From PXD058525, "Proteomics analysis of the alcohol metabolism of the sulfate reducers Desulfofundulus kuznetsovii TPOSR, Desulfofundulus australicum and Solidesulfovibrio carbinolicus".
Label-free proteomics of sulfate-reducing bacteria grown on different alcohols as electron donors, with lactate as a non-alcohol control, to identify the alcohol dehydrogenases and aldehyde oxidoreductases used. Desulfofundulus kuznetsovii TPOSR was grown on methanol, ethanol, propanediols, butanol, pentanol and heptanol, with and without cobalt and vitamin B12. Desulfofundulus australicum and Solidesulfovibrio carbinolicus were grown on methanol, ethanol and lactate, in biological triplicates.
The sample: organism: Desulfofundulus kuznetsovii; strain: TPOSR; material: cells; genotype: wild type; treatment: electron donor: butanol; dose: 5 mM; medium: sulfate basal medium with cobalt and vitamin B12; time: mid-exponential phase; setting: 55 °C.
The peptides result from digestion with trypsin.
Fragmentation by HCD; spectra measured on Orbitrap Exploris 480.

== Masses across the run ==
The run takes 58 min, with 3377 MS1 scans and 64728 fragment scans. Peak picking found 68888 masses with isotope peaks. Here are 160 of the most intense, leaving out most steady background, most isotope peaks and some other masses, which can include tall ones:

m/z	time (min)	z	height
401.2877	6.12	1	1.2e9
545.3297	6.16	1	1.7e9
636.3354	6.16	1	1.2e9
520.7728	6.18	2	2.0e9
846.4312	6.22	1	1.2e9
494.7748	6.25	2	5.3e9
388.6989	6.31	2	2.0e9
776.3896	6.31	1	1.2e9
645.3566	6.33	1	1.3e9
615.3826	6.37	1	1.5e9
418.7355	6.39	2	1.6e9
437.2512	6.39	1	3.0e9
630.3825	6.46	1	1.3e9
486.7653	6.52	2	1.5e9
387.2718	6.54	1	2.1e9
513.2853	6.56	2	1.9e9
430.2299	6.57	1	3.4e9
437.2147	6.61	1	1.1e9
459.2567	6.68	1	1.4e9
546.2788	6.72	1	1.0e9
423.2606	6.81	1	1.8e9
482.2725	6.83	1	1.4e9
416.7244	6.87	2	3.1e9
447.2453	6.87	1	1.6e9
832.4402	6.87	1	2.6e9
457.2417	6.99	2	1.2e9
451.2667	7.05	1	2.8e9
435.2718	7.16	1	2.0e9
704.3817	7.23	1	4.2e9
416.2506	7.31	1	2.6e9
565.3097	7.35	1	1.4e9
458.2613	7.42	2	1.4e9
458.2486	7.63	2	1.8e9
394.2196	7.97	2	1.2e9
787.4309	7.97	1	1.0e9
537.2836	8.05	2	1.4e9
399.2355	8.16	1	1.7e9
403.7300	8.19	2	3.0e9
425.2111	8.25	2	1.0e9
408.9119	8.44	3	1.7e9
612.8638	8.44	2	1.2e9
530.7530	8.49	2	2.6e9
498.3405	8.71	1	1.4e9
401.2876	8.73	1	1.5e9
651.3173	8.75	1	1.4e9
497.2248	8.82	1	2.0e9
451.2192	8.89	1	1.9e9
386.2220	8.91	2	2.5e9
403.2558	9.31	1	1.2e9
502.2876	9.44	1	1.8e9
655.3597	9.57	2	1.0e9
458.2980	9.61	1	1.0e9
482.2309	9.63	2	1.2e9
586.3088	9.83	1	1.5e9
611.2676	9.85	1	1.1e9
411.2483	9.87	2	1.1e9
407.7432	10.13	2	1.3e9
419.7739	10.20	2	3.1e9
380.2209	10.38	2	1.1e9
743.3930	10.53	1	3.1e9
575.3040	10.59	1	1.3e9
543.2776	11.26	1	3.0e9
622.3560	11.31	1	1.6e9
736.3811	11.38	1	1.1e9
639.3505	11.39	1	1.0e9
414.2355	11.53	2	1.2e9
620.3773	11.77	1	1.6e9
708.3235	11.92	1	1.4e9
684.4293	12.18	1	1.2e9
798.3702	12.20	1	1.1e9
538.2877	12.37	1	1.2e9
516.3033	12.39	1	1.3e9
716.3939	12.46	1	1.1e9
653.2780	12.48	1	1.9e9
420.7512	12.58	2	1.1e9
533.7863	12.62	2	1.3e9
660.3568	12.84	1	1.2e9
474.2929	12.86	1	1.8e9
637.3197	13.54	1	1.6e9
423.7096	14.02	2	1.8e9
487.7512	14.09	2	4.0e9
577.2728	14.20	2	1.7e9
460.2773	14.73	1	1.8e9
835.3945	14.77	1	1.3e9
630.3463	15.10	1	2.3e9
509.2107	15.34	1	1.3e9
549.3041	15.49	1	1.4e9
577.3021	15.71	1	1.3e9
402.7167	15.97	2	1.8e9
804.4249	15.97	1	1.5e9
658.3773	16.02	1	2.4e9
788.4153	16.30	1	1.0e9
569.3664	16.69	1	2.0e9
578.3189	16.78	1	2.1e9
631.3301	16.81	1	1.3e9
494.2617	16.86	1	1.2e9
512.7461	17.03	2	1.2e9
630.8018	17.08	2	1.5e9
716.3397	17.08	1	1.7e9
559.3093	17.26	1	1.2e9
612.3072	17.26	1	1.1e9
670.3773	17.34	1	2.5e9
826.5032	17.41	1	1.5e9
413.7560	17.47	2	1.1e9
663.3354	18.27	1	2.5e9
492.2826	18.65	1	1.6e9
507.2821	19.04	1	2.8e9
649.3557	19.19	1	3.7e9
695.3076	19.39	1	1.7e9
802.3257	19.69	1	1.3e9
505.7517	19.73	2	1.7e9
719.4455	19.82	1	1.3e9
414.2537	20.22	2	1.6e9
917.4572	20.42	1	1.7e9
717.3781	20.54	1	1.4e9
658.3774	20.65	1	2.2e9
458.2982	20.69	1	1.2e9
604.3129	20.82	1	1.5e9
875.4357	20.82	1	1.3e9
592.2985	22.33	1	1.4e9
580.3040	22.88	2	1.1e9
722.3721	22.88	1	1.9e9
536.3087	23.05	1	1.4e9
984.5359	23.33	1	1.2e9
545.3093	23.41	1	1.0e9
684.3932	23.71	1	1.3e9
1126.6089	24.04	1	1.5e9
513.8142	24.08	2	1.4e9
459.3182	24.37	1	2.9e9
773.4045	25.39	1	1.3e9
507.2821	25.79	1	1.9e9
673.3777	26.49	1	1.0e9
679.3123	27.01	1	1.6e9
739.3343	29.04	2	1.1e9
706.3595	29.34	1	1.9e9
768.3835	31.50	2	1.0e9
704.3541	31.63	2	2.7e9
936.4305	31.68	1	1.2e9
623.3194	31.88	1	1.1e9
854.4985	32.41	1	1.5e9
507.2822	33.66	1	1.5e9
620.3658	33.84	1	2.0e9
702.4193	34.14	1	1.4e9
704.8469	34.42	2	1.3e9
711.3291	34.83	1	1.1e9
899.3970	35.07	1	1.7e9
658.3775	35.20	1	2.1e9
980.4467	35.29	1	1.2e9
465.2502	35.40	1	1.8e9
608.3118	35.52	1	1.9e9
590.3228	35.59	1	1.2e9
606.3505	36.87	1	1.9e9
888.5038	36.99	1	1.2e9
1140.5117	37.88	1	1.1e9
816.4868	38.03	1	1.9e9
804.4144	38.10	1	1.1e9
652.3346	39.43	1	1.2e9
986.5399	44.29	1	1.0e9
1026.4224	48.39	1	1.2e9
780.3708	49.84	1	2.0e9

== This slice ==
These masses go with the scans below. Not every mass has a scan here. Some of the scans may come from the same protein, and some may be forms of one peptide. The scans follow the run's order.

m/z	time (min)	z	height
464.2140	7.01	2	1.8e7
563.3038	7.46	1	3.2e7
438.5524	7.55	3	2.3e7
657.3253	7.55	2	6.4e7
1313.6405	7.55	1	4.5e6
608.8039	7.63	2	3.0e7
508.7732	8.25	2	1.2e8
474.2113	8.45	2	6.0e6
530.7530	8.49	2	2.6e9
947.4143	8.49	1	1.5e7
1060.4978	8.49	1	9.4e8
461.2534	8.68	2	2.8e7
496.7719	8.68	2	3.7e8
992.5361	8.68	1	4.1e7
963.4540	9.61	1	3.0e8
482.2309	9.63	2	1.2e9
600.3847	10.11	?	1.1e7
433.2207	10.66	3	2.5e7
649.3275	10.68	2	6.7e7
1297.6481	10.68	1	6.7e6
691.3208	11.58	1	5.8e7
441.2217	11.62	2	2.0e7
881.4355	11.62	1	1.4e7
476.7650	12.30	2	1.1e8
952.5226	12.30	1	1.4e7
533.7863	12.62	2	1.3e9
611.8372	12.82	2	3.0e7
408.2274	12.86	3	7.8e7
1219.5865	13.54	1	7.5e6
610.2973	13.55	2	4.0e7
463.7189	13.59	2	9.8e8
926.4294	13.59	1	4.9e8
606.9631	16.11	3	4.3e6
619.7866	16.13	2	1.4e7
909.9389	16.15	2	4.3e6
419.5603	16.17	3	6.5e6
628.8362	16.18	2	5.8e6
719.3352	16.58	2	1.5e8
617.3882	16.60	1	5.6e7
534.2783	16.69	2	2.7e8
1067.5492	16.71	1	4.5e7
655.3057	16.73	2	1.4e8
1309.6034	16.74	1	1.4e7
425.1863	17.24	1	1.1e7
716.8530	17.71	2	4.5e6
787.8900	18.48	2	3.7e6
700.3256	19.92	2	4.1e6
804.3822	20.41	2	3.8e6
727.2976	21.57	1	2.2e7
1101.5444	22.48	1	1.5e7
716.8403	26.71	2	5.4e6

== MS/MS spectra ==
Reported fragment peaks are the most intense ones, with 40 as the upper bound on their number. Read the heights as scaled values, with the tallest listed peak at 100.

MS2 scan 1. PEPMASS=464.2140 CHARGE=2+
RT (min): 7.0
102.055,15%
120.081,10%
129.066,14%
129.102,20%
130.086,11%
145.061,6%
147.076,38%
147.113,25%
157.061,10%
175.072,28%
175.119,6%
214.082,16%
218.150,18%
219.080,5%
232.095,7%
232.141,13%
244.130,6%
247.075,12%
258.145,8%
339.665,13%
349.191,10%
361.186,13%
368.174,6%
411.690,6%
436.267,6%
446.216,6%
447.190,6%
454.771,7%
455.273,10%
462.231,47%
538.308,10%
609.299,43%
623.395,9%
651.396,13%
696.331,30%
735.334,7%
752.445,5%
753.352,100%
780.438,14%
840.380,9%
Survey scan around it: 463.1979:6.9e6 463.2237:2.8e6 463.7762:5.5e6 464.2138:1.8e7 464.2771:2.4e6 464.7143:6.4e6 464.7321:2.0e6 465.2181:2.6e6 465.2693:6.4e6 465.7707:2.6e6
Potential peptides:
1) SSGSFTEGR | very high, 99%
What each peak is:
102.055 E immonium
120.081 F immonium
145.061 internal SG
147.076 a2
157.061 b2-H2O
175.072 b2
175.119 y1
214.082 b3-H2O
232.095 b3
232.141 y2
339.665 y6-H2O++
361.186 y3
368.174 y7-H2O++
411.690 y8-H2O++
462.231 y4
609.299 y5
696.331 y6
753.352 y7
840.380 y8

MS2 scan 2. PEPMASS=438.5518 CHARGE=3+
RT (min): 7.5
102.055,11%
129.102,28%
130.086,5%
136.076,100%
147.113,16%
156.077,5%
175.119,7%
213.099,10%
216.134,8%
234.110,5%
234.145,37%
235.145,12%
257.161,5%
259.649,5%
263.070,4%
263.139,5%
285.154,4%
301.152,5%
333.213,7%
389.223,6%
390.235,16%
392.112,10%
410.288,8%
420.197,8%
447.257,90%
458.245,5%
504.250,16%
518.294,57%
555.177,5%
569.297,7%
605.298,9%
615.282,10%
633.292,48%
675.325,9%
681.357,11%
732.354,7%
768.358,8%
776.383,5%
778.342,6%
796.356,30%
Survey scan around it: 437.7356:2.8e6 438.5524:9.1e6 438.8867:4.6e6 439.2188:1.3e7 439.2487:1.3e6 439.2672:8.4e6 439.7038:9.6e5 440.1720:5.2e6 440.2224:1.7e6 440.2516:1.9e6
Potential peptides:
1) KIM(ox)DEYAGGVSK | very high, 99%
What each peak is:
102.055 E immonium
129.102 y1-H2O
130.086 y1-NH3
136.076 Y immonium
147.113 y1
216.134 y2-H2O
234.145 y2
259.649 y6++
263.070 internal M(ox)D
285.154 internal AGGV
301.152 internal GGVS
333.213 y3
389.223 b3
390.235 y4
392.112 internal M(ox)DE
447.257 y5
504.250 b4
518.294 y6
555.177 internal M(ox)DEY
569.297 b5-CH4SO
605.298 a5
615.282 b5-H2O
633.292 b5
681.357 y7
732.354 b6-CH4SO
768.358 a6
778.342 b6-H2O
796.356 b6

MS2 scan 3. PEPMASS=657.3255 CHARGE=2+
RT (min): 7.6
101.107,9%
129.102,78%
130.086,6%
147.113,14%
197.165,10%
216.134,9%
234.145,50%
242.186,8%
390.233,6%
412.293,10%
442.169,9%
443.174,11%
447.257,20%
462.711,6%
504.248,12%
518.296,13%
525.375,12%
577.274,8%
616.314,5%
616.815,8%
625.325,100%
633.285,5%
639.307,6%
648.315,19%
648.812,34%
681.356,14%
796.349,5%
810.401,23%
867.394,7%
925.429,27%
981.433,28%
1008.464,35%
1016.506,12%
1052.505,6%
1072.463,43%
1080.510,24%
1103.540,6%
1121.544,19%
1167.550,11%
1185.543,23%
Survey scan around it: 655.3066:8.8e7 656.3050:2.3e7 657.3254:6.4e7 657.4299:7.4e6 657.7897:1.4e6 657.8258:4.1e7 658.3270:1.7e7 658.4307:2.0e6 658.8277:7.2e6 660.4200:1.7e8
The same neutral mass as scan 2, in a different charge state and at about the same time. Recurring here: that scan's b5, b6, y1, y2, y4, y5, y6 and y7.
Potential peptides:
1) KIM(ox)DEYAGGVSK | very high, 99%
What each peak is:
101.107 a1
129.102 y1-H2O
130.086 y1-NH3
147.113 y1
216.134 y2-H2O
234.145 y2
242.186 b2
390.233 y4
447.257 y5
462.711 b8++
504.248 b4
518.296 y6
625.325 precursor-CH4SO++
633.285 b5
648.315 precursor-H2O++
648.812 precursor-NH3++
681.356 y7
796.349 b6
810.401 y8
867.394 b7
925.429 y9
981.433 b9
1008.464 y10-CH4SO
1016.506 b10-CH4SO
1052.505 a10
1072.463 y10
1080.510 b10
1103.540 b11-CH4SO
1121.544 y11-CH4SO
1167.550 b11
1185.543 y11

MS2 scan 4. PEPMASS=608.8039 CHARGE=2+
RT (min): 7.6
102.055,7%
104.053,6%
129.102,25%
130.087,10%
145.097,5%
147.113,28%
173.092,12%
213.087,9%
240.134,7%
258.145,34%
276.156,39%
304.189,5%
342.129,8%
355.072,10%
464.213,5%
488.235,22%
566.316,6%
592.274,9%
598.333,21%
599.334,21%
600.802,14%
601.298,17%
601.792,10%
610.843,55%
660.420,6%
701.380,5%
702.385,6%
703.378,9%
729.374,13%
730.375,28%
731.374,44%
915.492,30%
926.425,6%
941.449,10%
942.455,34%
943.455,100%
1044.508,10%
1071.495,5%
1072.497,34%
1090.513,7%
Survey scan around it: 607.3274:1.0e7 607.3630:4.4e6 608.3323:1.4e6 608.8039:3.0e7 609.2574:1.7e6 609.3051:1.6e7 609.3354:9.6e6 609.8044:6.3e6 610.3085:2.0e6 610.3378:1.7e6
Potential peptides:
1) RLAQEMPDEK | high, 85%
What each peak is:
102.055 E immonium
104.053 M immonium
129.102 y1-H2O
130.087 y1-NH3
147.113 y1
258.145 y2-H2O
276.156 y2
342.129 internal PDE
488.235 y4
598.333 b5
701.380 a6
729.374 b6
941.449 b8

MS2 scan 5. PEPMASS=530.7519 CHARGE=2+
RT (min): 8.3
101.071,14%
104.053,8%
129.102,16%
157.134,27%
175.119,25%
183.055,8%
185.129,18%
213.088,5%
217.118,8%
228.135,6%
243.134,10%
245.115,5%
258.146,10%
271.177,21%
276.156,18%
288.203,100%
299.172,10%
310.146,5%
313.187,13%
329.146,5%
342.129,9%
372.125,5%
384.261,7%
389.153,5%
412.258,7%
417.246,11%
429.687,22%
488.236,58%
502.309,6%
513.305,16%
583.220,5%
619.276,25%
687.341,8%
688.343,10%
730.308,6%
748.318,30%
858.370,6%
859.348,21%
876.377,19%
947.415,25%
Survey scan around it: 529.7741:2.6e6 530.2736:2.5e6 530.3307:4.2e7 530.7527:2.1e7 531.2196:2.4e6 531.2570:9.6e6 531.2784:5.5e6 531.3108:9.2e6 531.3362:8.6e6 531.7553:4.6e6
Potential peptides:
1) LAQEMPDEK | very high, 99%
What each peak is:
101.071 Q immonium
104.053 M immonium
129.102 y1-H2O
157.134 a2
185.129 b2
213.088 internal PD
258.146 y2-H2O
276.156 y2
313.187 b3
329.146 internal AQE
342.129 internal PDE
429.687 y7-H2O++
488.236 y4
619.276 y5
730.308 y6-H2O
748.318 y6
858.370 y7-H2O
859.348 y7-NH3
876.377 y7
947.415 y8

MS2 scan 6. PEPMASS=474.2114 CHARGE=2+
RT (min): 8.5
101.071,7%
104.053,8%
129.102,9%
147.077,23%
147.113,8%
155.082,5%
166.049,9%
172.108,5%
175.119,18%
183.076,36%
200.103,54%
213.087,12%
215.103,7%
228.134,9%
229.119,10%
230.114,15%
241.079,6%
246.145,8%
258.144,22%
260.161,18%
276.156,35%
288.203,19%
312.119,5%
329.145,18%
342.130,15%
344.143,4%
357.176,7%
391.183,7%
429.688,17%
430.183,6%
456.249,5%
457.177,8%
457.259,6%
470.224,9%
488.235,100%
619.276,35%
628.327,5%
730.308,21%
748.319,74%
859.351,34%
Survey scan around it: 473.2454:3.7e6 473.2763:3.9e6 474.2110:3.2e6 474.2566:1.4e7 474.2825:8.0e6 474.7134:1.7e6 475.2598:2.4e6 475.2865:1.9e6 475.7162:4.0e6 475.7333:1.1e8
Against scan 5, the neutral mass is about 113.08 Da lighter. The peaks in common include scan 5's y2, y4, y5 and y6. Shifted by that mass: that scan's b3 to 200.103 (b2 here).
Potential peptides:
1) AQEMPDEK | very high, 99%
What each peak is:
101.071 Q immonium
104.053 M immonium
129.102 y1-H2O
147.113 y1
172.108 a2
183.076 b2-NH3
200.103 b2
213.087 internal PD
258.144 y2-H2O
276.156 y2
312.119 b3-NH3
329.145 b3
342.130 internal PDE
391.183 y3
429.688 y7-H2O++
430.183 y7-NH3++
470.224 y4-H2O
488.235 y4
619.276 y5
730.308 y6-H2O
748.319 y6
859.351 y7-NH3

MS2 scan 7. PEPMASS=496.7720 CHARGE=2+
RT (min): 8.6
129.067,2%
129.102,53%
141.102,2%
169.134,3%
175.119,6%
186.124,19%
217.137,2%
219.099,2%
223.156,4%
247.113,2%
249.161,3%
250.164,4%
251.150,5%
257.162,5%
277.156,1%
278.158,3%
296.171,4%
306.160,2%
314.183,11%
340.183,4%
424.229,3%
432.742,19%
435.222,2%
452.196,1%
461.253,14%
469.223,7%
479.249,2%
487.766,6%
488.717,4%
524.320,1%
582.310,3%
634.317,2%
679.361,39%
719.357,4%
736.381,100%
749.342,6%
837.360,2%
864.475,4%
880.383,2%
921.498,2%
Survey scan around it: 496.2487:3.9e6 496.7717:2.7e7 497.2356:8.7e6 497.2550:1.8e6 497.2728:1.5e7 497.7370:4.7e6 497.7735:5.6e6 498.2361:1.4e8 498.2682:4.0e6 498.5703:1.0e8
Potential peptides:
1) AGKGPIYMR | very high, 99%
What each peak is:
129.067 b2
175.119 y1
186.124 internal GK
249.161 internal IY-CO
257.162 b3
277.156 internal IY
296.171 b4-H2O
306.160 y2
314.183 b4
340.183 y5++
424.229 y7-NH3++
432.742 y7++
452.196 y3-NH3
461.253 y8++
469.223 y3
487.766 precursor-H2O++
524.320 b6
582.310 y4
679.361 y5
719.357 y6-NH3
736.381 y6
864.475 y7
921.498 y8

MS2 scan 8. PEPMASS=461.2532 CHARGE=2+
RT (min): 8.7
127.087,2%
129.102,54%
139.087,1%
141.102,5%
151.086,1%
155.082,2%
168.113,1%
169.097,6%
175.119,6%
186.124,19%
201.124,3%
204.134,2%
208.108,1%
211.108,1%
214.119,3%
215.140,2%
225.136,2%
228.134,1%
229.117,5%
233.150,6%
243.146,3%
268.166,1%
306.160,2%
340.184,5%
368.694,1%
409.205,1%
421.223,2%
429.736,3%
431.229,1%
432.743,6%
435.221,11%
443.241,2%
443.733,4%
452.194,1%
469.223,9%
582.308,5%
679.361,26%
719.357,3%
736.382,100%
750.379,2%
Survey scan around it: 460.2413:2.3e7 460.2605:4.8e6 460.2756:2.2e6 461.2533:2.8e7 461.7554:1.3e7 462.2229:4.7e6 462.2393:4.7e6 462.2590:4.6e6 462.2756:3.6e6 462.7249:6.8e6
Compared with scan 7, the neutral mass is about 71.04 Da lighter. The two peak together, so the shorter may have broken off the longer in the ion source. Shared peaks include that scan's y1, y2, y3, y4, y5, y5++, y6 and y7++. Shifted by that mass: that scan's b3 to 186.124 (b2 here), b4 to 243.146 (b3 here).
Potential peptides:
1) GKGPIYMR | very high, 99%
What each peak is:
127.087 internal GP-CO
155.082 internal GP
168.113 b2-H2O
169.097 b2-NH3
175.119 y1
186.124 b2
225.136 b3-H2O
243.146 b3
268.166 internal GPI
306.160 y2
340.184 y5++
368.694 y6++
431.229 internal GPIY
432.743 y7++
452.194 y3-NH3
469.223 y3
582.308 y4
679.361 y5
719.357 y6-NH3
736.382 y6

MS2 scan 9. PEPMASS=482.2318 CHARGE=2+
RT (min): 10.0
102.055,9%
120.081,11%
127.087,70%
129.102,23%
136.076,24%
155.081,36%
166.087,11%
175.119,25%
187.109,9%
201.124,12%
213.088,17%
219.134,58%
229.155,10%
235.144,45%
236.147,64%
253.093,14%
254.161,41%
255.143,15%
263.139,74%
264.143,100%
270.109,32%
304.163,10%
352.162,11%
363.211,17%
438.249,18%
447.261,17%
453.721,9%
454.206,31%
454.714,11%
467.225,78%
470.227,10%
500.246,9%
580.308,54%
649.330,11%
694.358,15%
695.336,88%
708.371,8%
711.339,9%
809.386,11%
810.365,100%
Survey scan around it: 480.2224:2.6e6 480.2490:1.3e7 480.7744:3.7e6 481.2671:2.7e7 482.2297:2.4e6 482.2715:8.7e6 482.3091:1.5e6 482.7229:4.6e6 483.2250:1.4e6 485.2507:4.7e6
Potential peptides:
1) GPDNIYER | very high, 99%
What each peak is:
102.055 E immonium
127.087 a2
136.076 Y immonium
155.081 b2
175.119 y1
270.109 b3
304.163 y2
453.721 y7++
467.225 y3
580.308 y4
694.358 y5
809.386 y6

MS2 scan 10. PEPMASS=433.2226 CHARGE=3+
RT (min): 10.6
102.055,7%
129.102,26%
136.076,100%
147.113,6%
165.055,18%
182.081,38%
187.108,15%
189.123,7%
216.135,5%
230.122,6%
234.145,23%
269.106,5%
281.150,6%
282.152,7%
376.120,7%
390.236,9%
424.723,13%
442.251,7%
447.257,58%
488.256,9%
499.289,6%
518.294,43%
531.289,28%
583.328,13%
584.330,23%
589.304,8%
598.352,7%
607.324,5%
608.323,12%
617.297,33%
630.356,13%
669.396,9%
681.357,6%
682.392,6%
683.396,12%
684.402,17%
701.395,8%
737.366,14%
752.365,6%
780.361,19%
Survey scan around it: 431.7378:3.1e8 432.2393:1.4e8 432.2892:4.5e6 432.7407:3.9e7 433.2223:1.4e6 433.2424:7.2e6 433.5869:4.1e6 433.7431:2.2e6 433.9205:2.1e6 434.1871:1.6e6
Relative to scan 2, this peptide measures about 15.99 Da lighter. Recurring here: scan 2's y1, y2, y4, y5, y6 and y7. Shifted by that mass: that scan's b4 to 488.256, b5 to 617.297, b6 to 780.361.
Potential peptides:
1) KIMDEYAGGVSK | very high, 99%
What each peak is:
102.055 E immonium
129.102 y1-H2O
136.076 Y immonium
147.113 y1
187.108 y4-NH3++
216.135 y2-H2O
234.145 y2
376.120 internal MDE
390.236 y4
447.257 y5
488.256 b4
518.294 y6
589.304 a5
617.297 b5
681.357 y7
752.365 a6
780.361 b6

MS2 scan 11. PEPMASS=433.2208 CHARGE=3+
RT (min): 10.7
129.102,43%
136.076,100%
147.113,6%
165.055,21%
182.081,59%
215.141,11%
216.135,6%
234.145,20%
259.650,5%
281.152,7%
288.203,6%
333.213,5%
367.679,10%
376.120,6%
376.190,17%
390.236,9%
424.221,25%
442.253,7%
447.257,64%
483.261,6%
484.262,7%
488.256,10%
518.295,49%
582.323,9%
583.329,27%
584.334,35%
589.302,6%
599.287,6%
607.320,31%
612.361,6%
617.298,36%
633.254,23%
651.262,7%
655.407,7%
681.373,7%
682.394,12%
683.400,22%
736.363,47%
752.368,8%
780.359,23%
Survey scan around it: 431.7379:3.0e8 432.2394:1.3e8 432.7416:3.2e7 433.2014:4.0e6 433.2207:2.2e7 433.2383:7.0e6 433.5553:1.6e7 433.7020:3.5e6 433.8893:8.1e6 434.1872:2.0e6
The same precursor as scan 10 and at about the same time. Recurring here: scan 10's b4, b5, b6, y1, y2, y4, y5 and y6.
Potential peptides:
1) KIMDEYAGGVSK | very high, 99%
What each peak is:
129.102 y1-H2O
136.076 Y immonium
147.113 y1
216.135 y2-H2O
234.145 y2
259.650 y6++
333.213 y3
376.120 internal MDE
390.236 y4
447.257 y5
488.256 b4
518.295 y6
589.302 a5
599.287 b5-H2O
617.298 b5
752.368 a6
780.359 b6

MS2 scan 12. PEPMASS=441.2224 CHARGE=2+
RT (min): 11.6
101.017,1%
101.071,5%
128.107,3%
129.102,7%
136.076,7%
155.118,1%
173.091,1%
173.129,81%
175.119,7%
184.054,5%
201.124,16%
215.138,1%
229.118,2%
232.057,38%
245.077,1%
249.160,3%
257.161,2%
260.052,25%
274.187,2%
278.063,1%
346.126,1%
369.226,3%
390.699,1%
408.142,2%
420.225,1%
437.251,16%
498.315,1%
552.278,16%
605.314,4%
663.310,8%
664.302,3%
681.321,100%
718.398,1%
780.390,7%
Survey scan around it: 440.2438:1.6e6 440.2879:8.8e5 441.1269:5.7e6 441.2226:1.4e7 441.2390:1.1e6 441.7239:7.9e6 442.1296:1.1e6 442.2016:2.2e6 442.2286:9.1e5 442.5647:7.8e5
Potential peptides:
1) TVEDYVR | very high, 99%
What each peak is:
136.076 Y immonium
173.129 a2
175.119 y1
201.124 b2
229.118 internal VE
245.077 internal ED
257.161 y2-NH3
274.187 y2
390.699 y6++
408.142 internal EDY
420.225 y3-NH3
437.251 y3
552.278 y4
663.310 y5-H2O
681.321 y5
780.390 y6

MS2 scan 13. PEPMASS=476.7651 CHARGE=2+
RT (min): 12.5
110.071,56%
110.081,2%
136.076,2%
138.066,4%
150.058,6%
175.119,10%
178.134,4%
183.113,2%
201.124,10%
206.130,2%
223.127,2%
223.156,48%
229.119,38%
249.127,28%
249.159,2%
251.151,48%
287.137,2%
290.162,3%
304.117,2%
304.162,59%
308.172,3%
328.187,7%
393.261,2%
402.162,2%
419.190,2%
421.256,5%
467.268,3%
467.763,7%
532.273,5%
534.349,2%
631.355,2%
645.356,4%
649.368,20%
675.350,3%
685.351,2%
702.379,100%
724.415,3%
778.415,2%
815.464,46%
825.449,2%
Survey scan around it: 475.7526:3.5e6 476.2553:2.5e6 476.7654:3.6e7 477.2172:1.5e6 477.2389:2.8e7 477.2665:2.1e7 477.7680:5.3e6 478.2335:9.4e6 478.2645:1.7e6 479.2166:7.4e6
Potential peptides:
1) HLGLIDER | very high, 99%
What each peak is:
110.071 H immonium
175.119 y1
201.124 internal ID-CO
223.156 a2
229.119 internal ID
251.151 b2
287.137 y2-NH3
290.162 b3-H2O
304.162 y2
308.172 b3
393.261 a4
402.162 y3-NH3
419.190 y3
421.256 b4
467.763 precursor-H2O++
532.273 y4
631.355 b6-H2O
645.356 y5
649.368 b6
685.351 y6-NH3
702.379 y6
778.415 b7
815.464 y7

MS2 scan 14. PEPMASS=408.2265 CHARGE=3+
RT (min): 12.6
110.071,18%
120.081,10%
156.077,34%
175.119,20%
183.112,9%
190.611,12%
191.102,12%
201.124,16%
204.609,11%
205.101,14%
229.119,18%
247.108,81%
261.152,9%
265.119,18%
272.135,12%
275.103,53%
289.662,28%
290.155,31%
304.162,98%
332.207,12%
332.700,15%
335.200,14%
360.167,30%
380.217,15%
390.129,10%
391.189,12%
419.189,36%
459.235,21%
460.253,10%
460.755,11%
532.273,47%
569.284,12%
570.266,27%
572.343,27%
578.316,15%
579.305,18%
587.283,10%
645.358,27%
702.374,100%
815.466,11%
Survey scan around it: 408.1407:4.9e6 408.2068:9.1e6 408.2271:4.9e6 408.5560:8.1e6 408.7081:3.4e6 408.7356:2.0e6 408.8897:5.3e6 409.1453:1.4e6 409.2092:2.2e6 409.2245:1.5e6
Compared with scan 13, this peptide measures about 270.14 Da heavier. The peaks in common include scan 13's y1, y2, y3, y4, y5, y6 and y7. Shifted by that mass: scan 13's b3 to 578.316 (b5 here).
Potential peptides:
1) RNHLGLIDER | very high, 99%
What each peak is:
110.071 H immonium
175.119 y1
201.124 internal ID-CO
204.609 b3++
229.119 internal ID
261.152 b4++
289.662 b5++
304.162 y2
380.217 a3
391.189 b3-NH3
419.189 y3
532.273 y4
578.316 b5
645.358 y5
702.374 y6
815.466 y7

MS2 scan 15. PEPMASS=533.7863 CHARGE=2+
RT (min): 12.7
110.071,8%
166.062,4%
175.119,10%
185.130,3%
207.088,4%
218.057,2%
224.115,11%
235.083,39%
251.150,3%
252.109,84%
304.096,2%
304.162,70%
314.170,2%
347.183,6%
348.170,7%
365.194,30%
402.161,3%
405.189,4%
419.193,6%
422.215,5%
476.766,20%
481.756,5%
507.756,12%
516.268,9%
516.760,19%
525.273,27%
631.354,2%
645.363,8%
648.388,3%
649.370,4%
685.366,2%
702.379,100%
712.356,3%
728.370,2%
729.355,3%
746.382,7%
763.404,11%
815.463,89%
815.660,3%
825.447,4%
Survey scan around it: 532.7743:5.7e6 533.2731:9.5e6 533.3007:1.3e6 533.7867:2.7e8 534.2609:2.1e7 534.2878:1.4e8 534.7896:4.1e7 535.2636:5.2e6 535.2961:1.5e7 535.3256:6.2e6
Against scan 13, this peptide measures about 114.04 Da heavier. Recurring here: that scan's y1, y2, y3, y5, y6 and y7. Shifted by that mass: scan 13's b2 to 365.194 (b3 here), b3 to 422.215 (b4 here), b6 to 763.404 (b7 here).
Potential peptides:
1) NHLGLIDER | very high, 99%
What each peak is:
110.071 H immonium
175.119 y1
224.115 a2
235.083 b2-NH3
251.150 internal HL
252.109 b2
304.162 y2
347.183 b3-H2O
348.170 b3-NH3
365.194 b3
402.161 y3-NH3
405.189 b4-NH3
419.193 y3
422.215 b4
476.766 y8++
525.273 precursor-NH3++
631.354 b6-NH3
645.363 y5
648.388 b6
702.379 y6
746.382 b7-NH3
763.404 b7
815.463 y7

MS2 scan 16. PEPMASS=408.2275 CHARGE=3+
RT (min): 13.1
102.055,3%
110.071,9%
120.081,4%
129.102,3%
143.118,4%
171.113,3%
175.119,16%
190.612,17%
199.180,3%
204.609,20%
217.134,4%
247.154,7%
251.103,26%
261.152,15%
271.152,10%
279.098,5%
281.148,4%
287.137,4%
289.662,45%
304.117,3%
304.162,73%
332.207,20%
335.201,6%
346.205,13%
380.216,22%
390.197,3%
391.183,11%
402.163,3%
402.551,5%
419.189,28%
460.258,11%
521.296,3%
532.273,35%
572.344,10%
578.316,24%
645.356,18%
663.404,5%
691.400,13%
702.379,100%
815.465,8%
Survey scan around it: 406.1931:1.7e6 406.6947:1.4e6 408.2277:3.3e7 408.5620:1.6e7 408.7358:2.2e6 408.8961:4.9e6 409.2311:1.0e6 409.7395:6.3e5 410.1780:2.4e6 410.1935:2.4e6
The same precursor as scan 14. Recurring here: scan 14's b5++, y1, y2, y3, y4, y5, y6 and y7.
Potential peptides:
1) RNHLGLIDER | very high, 99%
What each peak is:
102.055 E immonium
110.071 H immonium
143.118 internal LG-CO
171.113 internal LG
175.119 y1
204.609 b3++
261.152 b4++
271.152 b2
281.148 b5-NH3++
287.137 y2-NH3
289.662 b5++
304.162 y2
346.205 b6++
380.216 a3
390.197 b3-H2O
391.183 b3-NH3
402.163 y3-NH3
402.551 precursor-NH3+++
419.189 y3
460.258 b8++
521.296 b4
532.273 y4
578.316 b5
645.356 y5
663.404 a6
691.400 b6
702.379 y6
815.465 y7

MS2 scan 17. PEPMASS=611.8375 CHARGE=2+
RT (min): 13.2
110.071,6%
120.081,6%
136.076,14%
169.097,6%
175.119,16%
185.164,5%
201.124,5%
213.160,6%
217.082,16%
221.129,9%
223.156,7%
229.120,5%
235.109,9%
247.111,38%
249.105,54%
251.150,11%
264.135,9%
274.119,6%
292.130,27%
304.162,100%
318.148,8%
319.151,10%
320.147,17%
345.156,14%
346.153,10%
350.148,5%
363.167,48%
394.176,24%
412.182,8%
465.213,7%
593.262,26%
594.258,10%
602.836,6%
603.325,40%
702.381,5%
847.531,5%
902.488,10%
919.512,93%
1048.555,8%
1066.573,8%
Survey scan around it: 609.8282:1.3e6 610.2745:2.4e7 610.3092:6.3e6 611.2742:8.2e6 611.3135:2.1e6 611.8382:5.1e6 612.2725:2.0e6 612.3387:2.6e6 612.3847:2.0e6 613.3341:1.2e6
Same neutral mass as scan 16, at another charge and at about the same time. The peaks in common include scan 16's y1, y2 and y6.
Potential peptides:
1) RNHLGLIDER | low, 60%
What each peak is:
110.071 H immonium
175.119 y1
201.124 internal ID-CO
223.156 internal HL-CO
229.120 internal ID
251.150 internal HL
304.162 y2
602.836 precursor-H2O++
603.325 precursor-NH3++
702.381 y6
902.488 b8-NH3
919.512 b8
1048.555 b9
1066.573 y9

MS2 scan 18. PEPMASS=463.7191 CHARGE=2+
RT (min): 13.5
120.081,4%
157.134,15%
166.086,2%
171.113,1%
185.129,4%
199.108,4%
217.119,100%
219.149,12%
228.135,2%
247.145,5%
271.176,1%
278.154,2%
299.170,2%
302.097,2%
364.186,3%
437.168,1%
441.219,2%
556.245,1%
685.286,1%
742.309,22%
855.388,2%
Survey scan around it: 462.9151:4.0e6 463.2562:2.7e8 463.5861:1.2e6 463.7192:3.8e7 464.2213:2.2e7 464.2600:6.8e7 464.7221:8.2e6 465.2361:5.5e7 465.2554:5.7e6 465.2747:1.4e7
Potential peptides:
1) ALGEDYMK | very high, 99%
What each peak is:
157.134 a2
185.129 b2
278.154 y2
302.097 internal GED
441.219 y3
556.245 y4
685.286 y5
742.309 y6
855.388 y7

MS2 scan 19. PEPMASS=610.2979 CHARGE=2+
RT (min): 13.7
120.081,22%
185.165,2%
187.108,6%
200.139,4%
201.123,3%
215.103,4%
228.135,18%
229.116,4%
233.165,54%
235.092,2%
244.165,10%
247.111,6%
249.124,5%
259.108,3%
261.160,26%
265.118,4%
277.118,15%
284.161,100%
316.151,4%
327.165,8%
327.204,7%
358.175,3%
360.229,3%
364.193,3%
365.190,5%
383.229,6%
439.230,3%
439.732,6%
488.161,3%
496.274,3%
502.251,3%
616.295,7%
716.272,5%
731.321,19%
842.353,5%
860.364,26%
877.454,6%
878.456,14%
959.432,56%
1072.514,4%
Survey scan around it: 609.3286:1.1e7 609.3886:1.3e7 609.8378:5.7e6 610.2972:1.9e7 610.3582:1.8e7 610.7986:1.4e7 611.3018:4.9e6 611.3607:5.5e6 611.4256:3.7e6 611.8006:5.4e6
Potential peptides:
1) FIVEN(deam)NEEPK | high, 95%
What each peak is:
120.081 F immonium
233.165 a2
244.165 y2
261.160 b2
360.229 b3
488.161 internal EN(deam)NE
502.251 y4
616.295 y5
731.321 y6
842.353 y7-H2O
860.364 y7
959.432 y8
1072.514 y9

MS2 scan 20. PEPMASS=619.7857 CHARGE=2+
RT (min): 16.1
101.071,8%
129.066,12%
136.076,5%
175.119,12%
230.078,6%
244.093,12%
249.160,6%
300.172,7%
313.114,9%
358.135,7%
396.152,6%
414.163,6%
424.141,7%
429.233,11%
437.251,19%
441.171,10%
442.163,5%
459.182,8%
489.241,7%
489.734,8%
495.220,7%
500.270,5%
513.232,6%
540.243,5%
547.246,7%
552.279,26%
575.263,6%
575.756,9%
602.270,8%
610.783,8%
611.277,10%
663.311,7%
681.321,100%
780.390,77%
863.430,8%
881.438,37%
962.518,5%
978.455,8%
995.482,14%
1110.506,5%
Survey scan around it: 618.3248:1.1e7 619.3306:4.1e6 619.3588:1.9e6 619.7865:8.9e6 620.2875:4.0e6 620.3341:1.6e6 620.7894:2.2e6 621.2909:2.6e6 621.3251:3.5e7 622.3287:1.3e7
Against scan 12, the neutral mass is about 357.13 Da heavier. The peaks in common include that scan's y1, y3, y4, y5 and y6.
Potential peptides:
1) AGDNTVEDYVR | very high, 99%
What each peak is:
101.071 a2
129.066 b2
136.076 Y immonium
175.119 y1
230.078 internal DN
244.093 b3
358.135 b4
437.251 y3
441.171 b5-H2O
459.182 b5
489.241 y8-H2O++
489.734 y8-NH3++
540.243 b6-H2O
547.246 y9-NH3++
552.279 y4
575.263 y10-H2O++
575.756 y10-NH3++
610.783 precursor-H2O++
611.277 precursor-NH3++
663.311 y5-H2O
681.321 y5
780.390 y6
863.430 y7-H2O
881.438 y7
978.455 y8-NH3
995.482 y8
1110.506 y9

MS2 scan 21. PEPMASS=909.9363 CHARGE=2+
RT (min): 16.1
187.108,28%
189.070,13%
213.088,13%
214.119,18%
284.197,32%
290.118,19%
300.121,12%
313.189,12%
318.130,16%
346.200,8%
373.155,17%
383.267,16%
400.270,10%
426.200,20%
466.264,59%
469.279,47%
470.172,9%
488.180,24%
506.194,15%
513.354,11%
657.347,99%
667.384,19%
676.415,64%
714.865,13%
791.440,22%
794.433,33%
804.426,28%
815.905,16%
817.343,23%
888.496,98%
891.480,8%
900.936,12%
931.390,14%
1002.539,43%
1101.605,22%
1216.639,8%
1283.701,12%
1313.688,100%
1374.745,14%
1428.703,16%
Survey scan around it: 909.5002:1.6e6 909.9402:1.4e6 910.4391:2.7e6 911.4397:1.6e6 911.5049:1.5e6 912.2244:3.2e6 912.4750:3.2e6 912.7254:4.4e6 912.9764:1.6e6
Potential peptides:
1) GMTTDPDVNPN(deam)YIRPK | very high, 99%
What each peak is:
189.070 b2
213.088 internal DP
214.119 internal VN
290.118 b3
300.121 internal TTD-H2O
318.130 internal TTD
373.155 b4-H2O
400.270 y3
426.200 internal PDVN
488.180 b5-H2O
506.194 b5
513.354 y4
657.347 y11++
676.415 y5
714.865 y12++
791.440 y6
815.905 y14++
817.343 b8
888.496 y7
900.936 precursor-H2O++
931.390 b9
1002.539 y8
1101.605 y9
1216.639 y10
1313.688 y11
1428.703 y12

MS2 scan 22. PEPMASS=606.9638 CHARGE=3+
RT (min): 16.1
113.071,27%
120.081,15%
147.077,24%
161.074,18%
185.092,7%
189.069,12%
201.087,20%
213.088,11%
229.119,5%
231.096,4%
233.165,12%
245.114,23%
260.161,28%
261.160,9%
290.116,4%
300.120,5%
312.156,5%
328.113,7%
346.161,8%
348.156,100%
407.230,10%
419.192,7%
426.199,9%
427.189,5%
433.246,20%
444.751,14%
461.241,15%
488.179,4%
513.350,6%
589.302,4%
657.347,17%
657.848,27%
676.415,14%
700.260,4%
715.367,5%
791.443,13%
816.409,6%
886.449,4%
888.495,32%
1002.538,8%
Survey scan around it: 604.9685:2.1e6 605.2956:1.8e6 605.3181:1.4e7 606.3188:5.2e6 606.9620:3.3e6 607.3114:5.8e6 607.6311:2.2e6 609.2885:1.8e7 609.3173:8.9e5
The same neutral mass as scan 21, at another charge and at about the same time. Shared peaks include scan 21's b2, b3, y4, y5, y6, y7, y8 and y11++.
Potential peptides:
1) GMTTDPDVNPN(deam)YIRPK | very high, 98%
What each peak is:
161.074 a2
189.069 b2
290.116 b3
312.156 internal PDV
328.113 internal DPD
426.199 internal PDVN
444.751 y7++
488.179 b5-H2O
513.350 y4
657.347 y11++
657.848 y11++ M+1
676.415 y5
700.260 b7-H2O
791.443 y6
888.495 y7
1002.538 y8

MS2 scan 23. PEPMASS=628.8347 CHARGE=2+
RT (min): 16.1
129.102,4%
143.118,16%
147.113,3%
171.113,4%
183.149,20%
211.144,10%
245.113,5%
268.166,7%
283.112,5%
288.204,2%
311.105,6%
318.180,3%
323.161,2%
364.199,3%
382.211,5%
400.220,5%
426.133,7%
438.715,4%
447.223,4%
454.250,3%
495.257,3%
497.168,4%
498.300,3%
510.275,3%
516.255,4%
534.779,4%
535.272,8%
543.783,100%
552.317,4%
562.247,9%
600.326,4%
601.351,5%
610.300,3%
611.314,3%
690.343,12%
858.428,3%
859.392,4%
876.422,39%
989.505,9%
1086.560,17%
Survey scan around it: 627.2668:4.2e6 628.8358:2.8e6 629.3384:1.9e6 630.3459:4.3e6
Potential peptides:
1) GLPIWKDENGK | very high, 99%
What each peak is:
129.102 y1-H2O
143.118 a2
147.113 y1
171.113 b2
183.149 internal LP-CO
211.144 internal LP
268.166 b3
318.180 y3
438.715 y7++
447.223 y4
495.257 y8++
534.779 y9-H2O++
535.272 y9-NH3++
543.783 y9++
562.247 y5
600.326 y10++
690.343 y6
859.392 y7-NH3
876.422 y7
989.505 y8
1086.560 y9

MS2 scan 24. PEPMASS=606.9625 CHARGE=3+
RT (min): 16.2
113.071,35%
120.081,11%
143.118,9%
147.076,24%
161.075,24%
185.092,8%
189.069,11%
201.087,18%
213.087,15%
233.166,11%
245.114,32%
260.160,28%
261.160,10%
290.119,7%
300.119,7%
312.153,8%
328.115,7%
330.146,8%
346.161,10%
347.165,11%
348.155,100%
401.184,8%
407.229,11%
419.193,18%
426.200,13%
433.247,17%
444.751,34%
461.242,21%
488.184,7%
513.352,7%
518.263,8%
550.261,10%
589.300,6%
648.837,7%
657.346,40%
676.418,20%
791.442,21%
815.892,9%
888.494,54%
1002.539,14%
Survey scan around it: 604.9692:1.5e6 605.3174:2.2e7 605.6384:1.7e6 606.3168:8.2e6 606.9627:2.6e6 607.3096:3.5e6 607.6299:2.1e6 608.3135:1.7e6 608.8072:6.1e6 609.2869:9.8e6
The same precursor as scan 22 and at about the same time. Shared peaks include scan 22's b3, y4, y5, y6, y7, y7++, y8 and y11++.
Potential peptides:
1) GMTTDPDVNPN(deam)YIRPK | very high, 98%
What each peak is:
161.075 a2
189.069 b2
290.119 b3
312.153 internal PDV
328.115 internal DPD
426.200 internal PDVN
444.751 y7++
488.184 b5-H2O
513.352 y4
648.837 y11-NH3++
657.346 y11++
676.418 y5
791.442 y6
888.494 y7
1002.539 y8

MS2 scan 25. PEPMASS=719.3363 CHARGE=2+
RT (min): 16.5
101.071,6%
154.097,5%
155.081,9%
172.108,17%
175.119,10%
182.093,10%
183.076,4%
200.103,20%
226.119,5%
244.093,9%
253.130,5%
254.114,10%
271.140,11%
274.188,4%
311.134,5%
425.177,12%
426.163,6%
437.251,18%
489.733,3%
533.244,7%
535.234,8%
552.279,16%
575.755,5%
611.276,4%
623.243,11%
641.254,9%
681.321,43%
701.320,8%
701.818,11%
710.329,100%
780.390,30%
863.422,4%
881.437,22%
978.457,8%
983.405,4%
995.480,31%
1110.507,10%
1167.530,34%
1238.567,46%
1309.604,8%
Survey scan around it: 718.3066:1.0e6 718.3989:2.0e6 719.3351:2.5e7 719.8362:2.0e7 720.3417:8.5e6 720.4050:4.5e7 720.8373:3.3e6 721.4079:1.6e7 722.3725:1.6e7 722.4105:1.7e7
Against scan 20, this peptide measures about 199.10 Da heavier. Shared peaks include that scan's y1, y3, y4, y5, y6, y7, y8 and y9.
Potential peptides:
1) QAAGDNTVEDYVR | very high, 99%
What each peak is:
101.071 a1
172.108 a2
175.119 y1
182.093 b2-H2O
183.076 b2-NH3
200.103 b2
244.093 internal AGD
253.130 b3-H2O
254.114 b3-NH3
271.140 b3
274.188 y2
311.134 b4-NH3
425.177 b5-H2O
426.163 b5-NH3
437.251 y3
489.733 y8-NH3++
552.279 y4
575.755 y10-NH3++
611.276 y11-NH3++
641.254 b7-NH3
681.321 y5
710.329 precursor-H2O++
780.390 y6
863.422 y7-H2O
881.437 y7
978.457 y8-NH3
983.405 b10-H2O
995.480 y8
1110.507 y9
1167.530 y10
1238.567 y11
1309.604 y12

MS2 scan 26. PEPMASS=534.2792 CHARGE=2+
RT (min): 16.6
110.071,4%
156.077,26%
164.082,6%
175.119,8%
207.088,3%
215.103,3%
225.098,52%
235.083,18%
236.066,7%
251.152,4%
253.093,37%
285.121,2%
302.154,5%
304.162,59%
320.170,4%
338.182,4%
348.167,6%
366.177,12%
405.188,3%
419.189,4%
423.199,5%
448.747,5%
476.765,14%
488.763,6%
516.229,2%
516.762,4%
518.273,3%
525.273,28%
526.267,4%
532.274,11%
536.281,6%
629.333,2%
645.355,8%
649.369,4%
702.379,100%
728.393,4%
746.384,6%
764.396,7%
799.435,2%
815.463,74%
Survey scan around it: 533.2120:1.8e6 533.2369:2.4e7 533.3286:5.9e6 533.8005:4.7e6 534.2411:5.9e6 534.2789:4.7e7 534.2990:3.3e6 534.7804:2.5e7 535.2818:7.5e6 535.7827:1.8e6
Relative to scan 15, this peptide measures about 0.99 Da heavier. The peaks in common include scan 15's y1, y2, y3, y5, y6, y7 and y8++. Moved by the same mass: that scan's b2 to 253.093, b3 to 366.177, b4 to 423.199, b6 to 649.369, b7 to 764.396.
Potential peptides:
1) N(deam)HLGLIDER | very high, 99%
What each peak is:
110.071 H immonium
175.119 y1
225.098 a2
235.083 b2-H2O
236.066 b2-NH3
251.152 internal HL
253.093 b2
304.162 y2
338.182 a3
348.167 b3-H2O
366.177 b3
405.188 b4-H2O
419.189 y3
423.199 b4
476.765 y8++
518.273 b5-H2O
525.273 precursor-H2O++
532.274 y4
536.281 b5
645.355 y5
649.369 b6
702.379 y6
746.384 b7-H2O
764.396 b7
815.463 y7

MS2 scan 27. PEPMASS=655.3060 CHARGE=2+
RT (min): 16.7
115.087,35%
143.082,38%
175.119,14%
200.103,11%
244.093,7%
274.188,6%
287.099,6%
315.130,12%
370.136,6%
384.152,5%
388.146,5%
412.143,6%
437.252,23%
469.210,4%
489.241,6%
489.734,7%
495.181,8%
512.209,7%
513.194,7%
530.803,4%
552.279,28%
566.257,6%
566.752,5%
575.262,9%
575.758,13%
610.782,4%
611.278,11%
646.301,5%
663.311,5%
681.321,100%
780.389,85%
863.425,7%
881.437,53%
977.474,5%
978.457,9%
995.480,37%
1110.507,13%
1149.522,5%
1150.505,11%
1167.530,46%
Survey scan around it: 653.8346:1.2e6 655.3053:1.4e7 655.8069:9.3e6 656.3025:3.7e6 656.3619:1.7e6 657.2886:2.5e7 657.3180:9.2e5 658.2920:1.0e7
Relative to scan 20, the neutral mass is about 71.04 Da heavier. The peaks in common include that scan's y1, y3, y4, y5, y6, y7, y8 and y9. Moved by the same mass: that scan's b2 to 200.103 (b3 here), b3 to 315.130 (b4 here).
Potential peptides:
1) AAGDNTVEDYVR | very high, 99%
What each peak is:
115.087 a2
143.082 b2
175.119 y1
200.103 b3
244.093 internal AGD
274.188 y2
287.099 internal GDN
315.130 b4
388.146 internal GDNT
412.143 b5-NH3
437.252 y3
489.241 y8-H2O++
489.734 y8-NH3++
512.209 b6-H2O
513.194 b6-NH3
552.279 y4
575.262 y10-H2O++
575.758 y10-NH3++
610.782 y11-H2O++
611.278 b7-H2O
646.301 precursor-H2O++
663.311 y5-H2O
681.321 y5
780.389 y6
863.425 y7-H2O
881.437 y7
977.474 y8-H2O
978.457 y8-NH3
995.480 y8
1110.507 y9
1149.522 y10-H2O
1150.505 y10-NH3
1167.530 y10

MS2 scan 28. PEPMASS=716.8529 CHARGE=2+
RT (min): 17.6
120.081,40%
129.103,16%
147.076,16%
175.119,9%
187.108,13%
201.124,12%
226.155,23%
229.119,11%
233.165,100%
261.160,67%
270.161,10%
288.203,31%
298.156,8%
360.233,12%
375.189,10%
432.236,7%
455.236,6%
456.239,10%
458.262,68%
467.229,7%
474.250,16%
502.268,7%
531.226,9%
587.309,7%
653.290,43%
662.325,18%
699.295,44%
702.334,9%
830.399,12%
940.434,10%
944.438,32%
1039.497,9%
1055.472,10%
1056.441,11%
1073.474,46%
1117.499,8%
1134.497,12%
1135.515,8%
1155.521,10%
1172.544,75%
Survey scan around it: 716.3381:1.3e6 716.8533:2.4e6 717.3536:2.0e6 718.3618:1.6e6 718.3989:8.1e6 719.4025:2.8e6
Against scan 19, the neutral mass is about 213.11 Da heavier. The peaks in common include scan 19's b2 and b3. Moved by the same mass: that scan's y6 to 944.438 (y8 here), y7 to 1073.474 (y9 here), y8 to 1172.544 (y10 here).
Potential peptides:
1) FIVENNEEPKVD | very high, 99%
What each peak is:
120.081 F immonium
201.124 internal VE-CO
226.155 internal PK
229.119 internal VE
233.165 a2
261.160 b2
360.233 b3
458.262 y4
587.309 y5
830.399 y7
944.438 y8
1055.472 b9-NH3
1056.441 y9-NH3
1073.474 y9
1155.521 y10-NH3
1172.544 y10

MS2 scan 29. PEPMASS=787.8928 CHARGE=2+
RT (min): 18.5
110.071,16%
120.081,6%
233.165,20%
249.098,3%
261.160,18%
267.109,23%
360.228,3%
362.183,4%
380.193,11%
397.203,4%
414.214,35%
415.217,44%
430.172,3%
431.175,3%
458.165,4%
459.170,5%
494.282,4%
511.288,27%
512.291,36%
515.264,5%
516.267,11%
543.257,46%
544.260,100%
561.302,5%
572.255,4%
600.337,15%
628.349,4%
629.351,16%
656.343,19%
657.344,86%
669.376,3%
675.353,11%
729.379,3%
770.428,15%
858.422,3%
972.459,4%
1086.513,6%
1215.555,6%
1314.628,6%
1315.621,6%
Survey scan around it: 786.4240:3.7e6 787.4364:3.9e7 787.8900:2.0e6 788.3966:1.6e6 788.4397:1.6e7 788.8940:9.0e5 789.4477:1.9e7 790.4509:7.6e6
Compared with scan 28, this peptide measures about 142.08 Da heavier. The peaks in common include scan 28's b2 and b3. Shifted by that mass: scan 28's y4 to 600.337 (y6 here), y5 to 729.379 (y7 here), y7 to 972.459 (y9 here), y8 to 1086.513 (y10 here), y9 to 1215.555 (y11 here).
Potential peptides:
1) FIVENNEEPKVDAA | high, 90%
What each peak is:
120.081 F immonium
233.165 a2
261.160 b2
360.228 b3
600.337 y6
729.379 y7
858.422 y8
972.459 y9
1086.513 y10
1215.555 y11
1314.628 y12
1315.621 y12 M+1

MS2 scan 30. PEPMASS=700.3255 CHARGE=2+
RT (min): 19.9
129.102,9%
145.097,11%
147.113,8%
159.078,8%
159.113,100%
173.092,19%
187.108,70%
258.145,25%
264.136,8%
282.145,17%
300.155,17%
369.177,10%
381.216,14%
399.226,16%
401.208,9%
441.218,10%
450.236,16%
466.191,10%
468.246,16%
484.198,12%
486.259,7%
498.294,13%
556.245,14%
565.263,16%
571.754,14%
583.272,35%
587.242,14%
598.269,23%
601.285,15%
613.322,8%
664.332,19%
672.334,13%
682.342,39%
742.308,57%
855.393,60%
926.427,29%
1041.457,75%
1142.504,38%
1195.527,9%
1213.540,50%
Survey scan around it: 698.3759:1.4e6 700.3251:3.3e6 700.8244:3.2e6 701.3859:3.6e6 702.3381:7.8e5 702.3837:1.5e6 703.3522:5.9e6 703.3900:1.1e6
Compared with scan 18, the neutral mass is about 473.21 Da heavier. The peaks in common include that scan's y3, y4, y6 and y7.
Potential peptides:
1) SVATN(deam)ALGEDYMK | very high, 99%
What each peak is:
129.102 y1-H2O
145.097 internal AT-CO
147.113 y1
159.113 a2
173.092 internal AT
187.108 b2
258.145 b3
300.155 internal N(deam)AL
441.218 y3
556.245 y4
571.754 y10++
598.269 y11-H2O++
742.308 y6
855.393 y7
926.427 y8
1041.457 y9
1142.504 y10
1195.527 y11-H2O
1213.540 y11

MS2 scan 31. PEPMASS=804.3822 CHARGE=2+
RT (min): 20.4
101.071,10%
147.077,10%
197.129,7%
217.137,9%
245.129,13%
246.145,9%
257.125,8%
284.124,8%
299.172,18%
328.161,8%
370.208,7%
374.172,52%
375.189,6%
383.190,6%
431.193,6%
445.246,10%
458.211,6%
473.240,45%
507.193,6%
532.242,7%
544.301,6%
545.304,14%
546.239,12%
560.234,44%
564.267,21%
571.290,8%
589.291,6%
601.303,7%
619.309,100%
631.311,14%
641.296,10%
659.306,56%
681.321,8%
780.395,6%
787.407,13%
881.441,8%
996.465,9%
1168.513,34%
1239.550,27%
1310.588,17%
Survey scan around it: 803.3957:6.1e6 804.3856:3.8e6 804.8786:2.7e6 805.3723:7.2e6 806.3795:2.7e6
Relative to scan 25, this peptide measures about 170.09 Da heavier. Shared peaks include that scan's y5, y6 and y7.
Potential peptides:
1) IGQAAGDNTVEDYVR | moderate, 70%
What each peak is:
101.071 Q immonium
299.172 b3
370.208 b4
681.321 y5
780.395 y6
881.441 y7

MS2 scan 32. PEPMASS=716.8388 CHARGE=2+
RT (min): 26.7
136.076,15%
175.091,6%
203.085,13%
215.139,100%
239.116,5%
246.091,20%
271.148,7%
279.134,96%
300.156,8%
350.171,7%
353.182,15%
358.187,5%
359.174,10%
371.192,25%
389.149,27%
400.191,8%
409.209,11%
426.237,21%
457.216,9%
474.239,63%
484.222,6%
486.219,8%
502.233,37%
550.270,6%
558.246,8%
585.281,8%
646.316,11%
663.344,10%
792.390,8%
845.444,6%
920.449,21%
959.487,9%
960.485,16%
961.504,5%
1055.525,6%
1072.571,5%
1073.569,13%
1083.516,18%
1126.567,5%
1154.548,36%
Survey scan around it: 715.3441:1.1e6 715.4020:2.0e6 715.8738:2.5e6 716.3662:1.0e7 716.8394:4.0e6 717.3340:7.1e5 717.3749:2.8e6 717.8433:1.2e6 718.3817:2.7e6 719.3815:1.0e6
Potential peptides:
1) THPDVLEQYAPY | very high, 99%
What each peak is:
136.076 Y immonium
239.116 b2
279.134 y2
350.171 y3
353.182 internal LEQ-H2O
371.192 internal LEQ
663.344 b6
792.390 b7
920.449 b8
1083.516 b9
1154.548 b10

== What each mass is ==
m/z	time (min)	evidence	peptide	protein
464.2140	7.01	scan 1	SSGSFTEGR	Adenylylsulfate reductase subunit A (A0A1M6L506)
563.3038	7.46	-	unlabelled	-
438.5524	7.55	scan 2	KIM(ox)DEYAGGVSK	Adenylylsulfate reductase subunit A (A0A1M6L506)
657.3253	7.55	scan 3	KIM(ox)DEYAGGVSK	Adenylylsulfate reductase subunit A (A0A1M6L506)
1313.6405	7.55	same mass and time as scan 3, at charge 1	KIM(ox)DEYAGGVSK	Adenylylsulfate reductase subunit A (A0A1M6L506)
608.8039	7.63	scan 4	RLAQEMPDEK	a variant or close relative of Adenylylsulfate reductase subunit A (A0A1M6L506)
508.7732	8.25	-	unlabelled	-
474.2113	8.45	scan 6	AQEMPDEK	a variant or close relative of Adenylylsulfate reductase subunit A (A0A1M6L506)
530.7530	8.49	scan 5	LAQEMPDEK	a variant or close relative of Adenylylsulfate reductase subunit A (A0A1M6L506)
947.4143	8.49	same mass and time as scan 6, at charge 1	AQEMPDEK	a variant or close relative of Adenylylsulfate reductase subunit A (A0A1M6L506)
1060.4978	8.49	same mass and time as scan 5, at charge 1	LAQEMPDEK	a variant or close relative of Adenylylsulfate reductase subunit A (A0A1M6L506)
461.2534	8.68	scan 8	GKGPIYMR	Adenylylsulfate reductase subunit A (A0A1M6L506)
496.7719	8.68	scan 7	AGKGPIYMR	Adenylylsulfate reductase subunit A (A0A1M6L506)
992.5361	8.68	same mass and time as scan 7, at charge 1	AGKGPIYMR	Adenylylsulfate reductase subunit A (A0A1M6L506)
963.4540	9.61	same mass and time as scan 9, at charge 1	GPDNIYER	Adenylylsulfate reductase subunit A (A0A1M6L506)
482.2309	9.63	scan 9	GPDNIYER	Adenylylsulfate reductase subunit A (A0A1M6L506)
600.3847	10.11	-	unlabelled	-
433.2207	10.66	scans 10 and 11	KIMDEYAGGVSK	Adenylylsulfate reductase subunit A (A0A1M6L506)
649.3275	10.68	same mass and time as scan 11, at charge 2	KIMDEYAGGVSK	Adenylylsulfate reductase subunit A (A0A1M6L506)
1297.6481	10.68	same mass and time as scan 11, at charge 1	KIMDEYAGGVSK	Adenylylsulfate reductase subunit A (A0A1M6L506)
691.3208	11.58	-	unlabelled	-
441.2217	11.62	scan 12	TVEDYVR	Adenylylsulfate reductase subunit A (A0A1M6L506)
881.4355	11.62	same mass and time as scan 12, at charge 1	TVEDYVR	Adenylylsulfate reductase subunit A (A0A1M6L506)
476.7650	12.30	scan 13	HLGLIDER	Adenylylsulfate reductase subunit A (A0A1M6L506)
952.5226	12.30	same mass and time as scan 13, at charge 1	HLGLIDER	Adenylylsulfate reductase subunit A (A0A1M6L506)
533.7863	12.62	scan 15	NHLGLIDER	Adenylylsulfate reductase subunit A (A0A1M6L506)
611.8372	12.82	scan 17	RNHLGLIDER (uncertain)	Adenylylsulfate reductase subunit A (A0A1M6L506), if the peptide is right
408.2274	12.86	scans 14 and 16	RNHLGLIDER	Adenylylsulfate reductase subunit A (A0A1M6L506)
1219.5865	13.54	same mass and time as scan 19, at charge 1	FIVEN(deam)NEEPK	Adenylylsulfate reductase subunit A (A0A1M6L506)
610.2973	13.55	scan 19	FIVEN(deam)NEEPK	Adenylylsulfate reductase subunit A (A0A1M6L506)
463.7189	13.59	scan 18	ALGEDYMK	Adenylylsulfate reductase subunit A (A0A1M6L506)
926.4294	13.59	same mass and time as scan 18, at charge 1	ALGEDYMK	Adenylylsulfate reductase subunit A (A0A1M6L506)
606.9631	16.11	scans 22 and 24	GMTTDPDVNPN(deam)YIRPK	Adenylylsulfate reductase subunit A (A0A1M6L506)
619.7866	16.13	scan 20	AGDNTVEDYVR	Adenylylsulfate reductase subunit A (A0A1M6L506)
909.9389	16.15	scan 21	GMTTDPDVNPN(deam)YIRPK	Adenylylsulfate reductase subunit A (A0A1M6L506)
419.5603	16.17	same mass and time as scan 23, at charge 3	GLPIWKDENGK	Adenylylsulfate reductase subunit A (A0A1M6L506)
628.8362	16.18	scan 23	GLPIWKDENGK	Adenylylsulfate reductase subunit A (A0A1M6L506)
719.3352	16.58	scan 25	QAAGDNTVEDYVR	Adenylylsulfate reductase subunit A (A0A1M6L506)
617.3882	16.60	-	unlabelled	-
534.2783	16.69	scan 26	N(deam)HLGLIDER	Adenylylsulfate reductase subunit A (A0A1M6L506)
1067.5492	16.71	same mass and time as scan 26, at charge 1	N(deam)HLGLIDER	Adenylylsulfate reductase subunit A (A0A1M6L506)
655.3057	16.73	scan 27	AAGDNTVEDYVR	Adenylylsulfate reductase subunit A (A0A1M6L506)
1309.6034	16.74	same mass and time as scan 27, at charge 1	AAGDNTVEDYVR	Adenylylsulfate reductase subunit A (A0A1M6L506)
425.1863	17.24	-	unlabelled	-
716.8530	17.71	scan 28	FIVENNEEPKVD	Adenylylsulfate reductase subunit A (A0A1M6L506)
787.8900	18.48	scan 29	FIVENNEEPKVDAA	Adenylylsulfate reductase subunit A (A0A1M6L506)
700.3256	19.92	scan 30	SVATN(deam)ALGEDYMK	Adenylylsulfate reductase subunit A (A0A1M6L506)
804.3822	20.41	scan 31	IGQAAGDNTVEDYVR (uncertain)	Adenylylsulfate reductase subunit A (A0A1M6L506), if the peptide is right
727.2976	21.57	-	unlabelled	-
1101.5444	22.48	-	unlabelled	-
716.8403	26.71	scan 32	THPDVLEQYAPY	Adenylylsulfate reductase subunit A (A0A1M6L506)

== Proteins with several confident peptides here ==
- Scans 1, 2, 3, 4, 5, 6, 7, 8, 9, 10, 11, 12, 13, 14, 15, 16, 18, 19, 20, 21, 22, 23, 24, 25, 26, 27, 28, 29, 30 and 32: 23 peptides of Adenylylsulfate reductase subunit A (SAMN02745219_03058, A0A1M6L506, Desulfofundulus thermosubterraneus) or of its close relatives. Scans 17 and 31 may belong here too.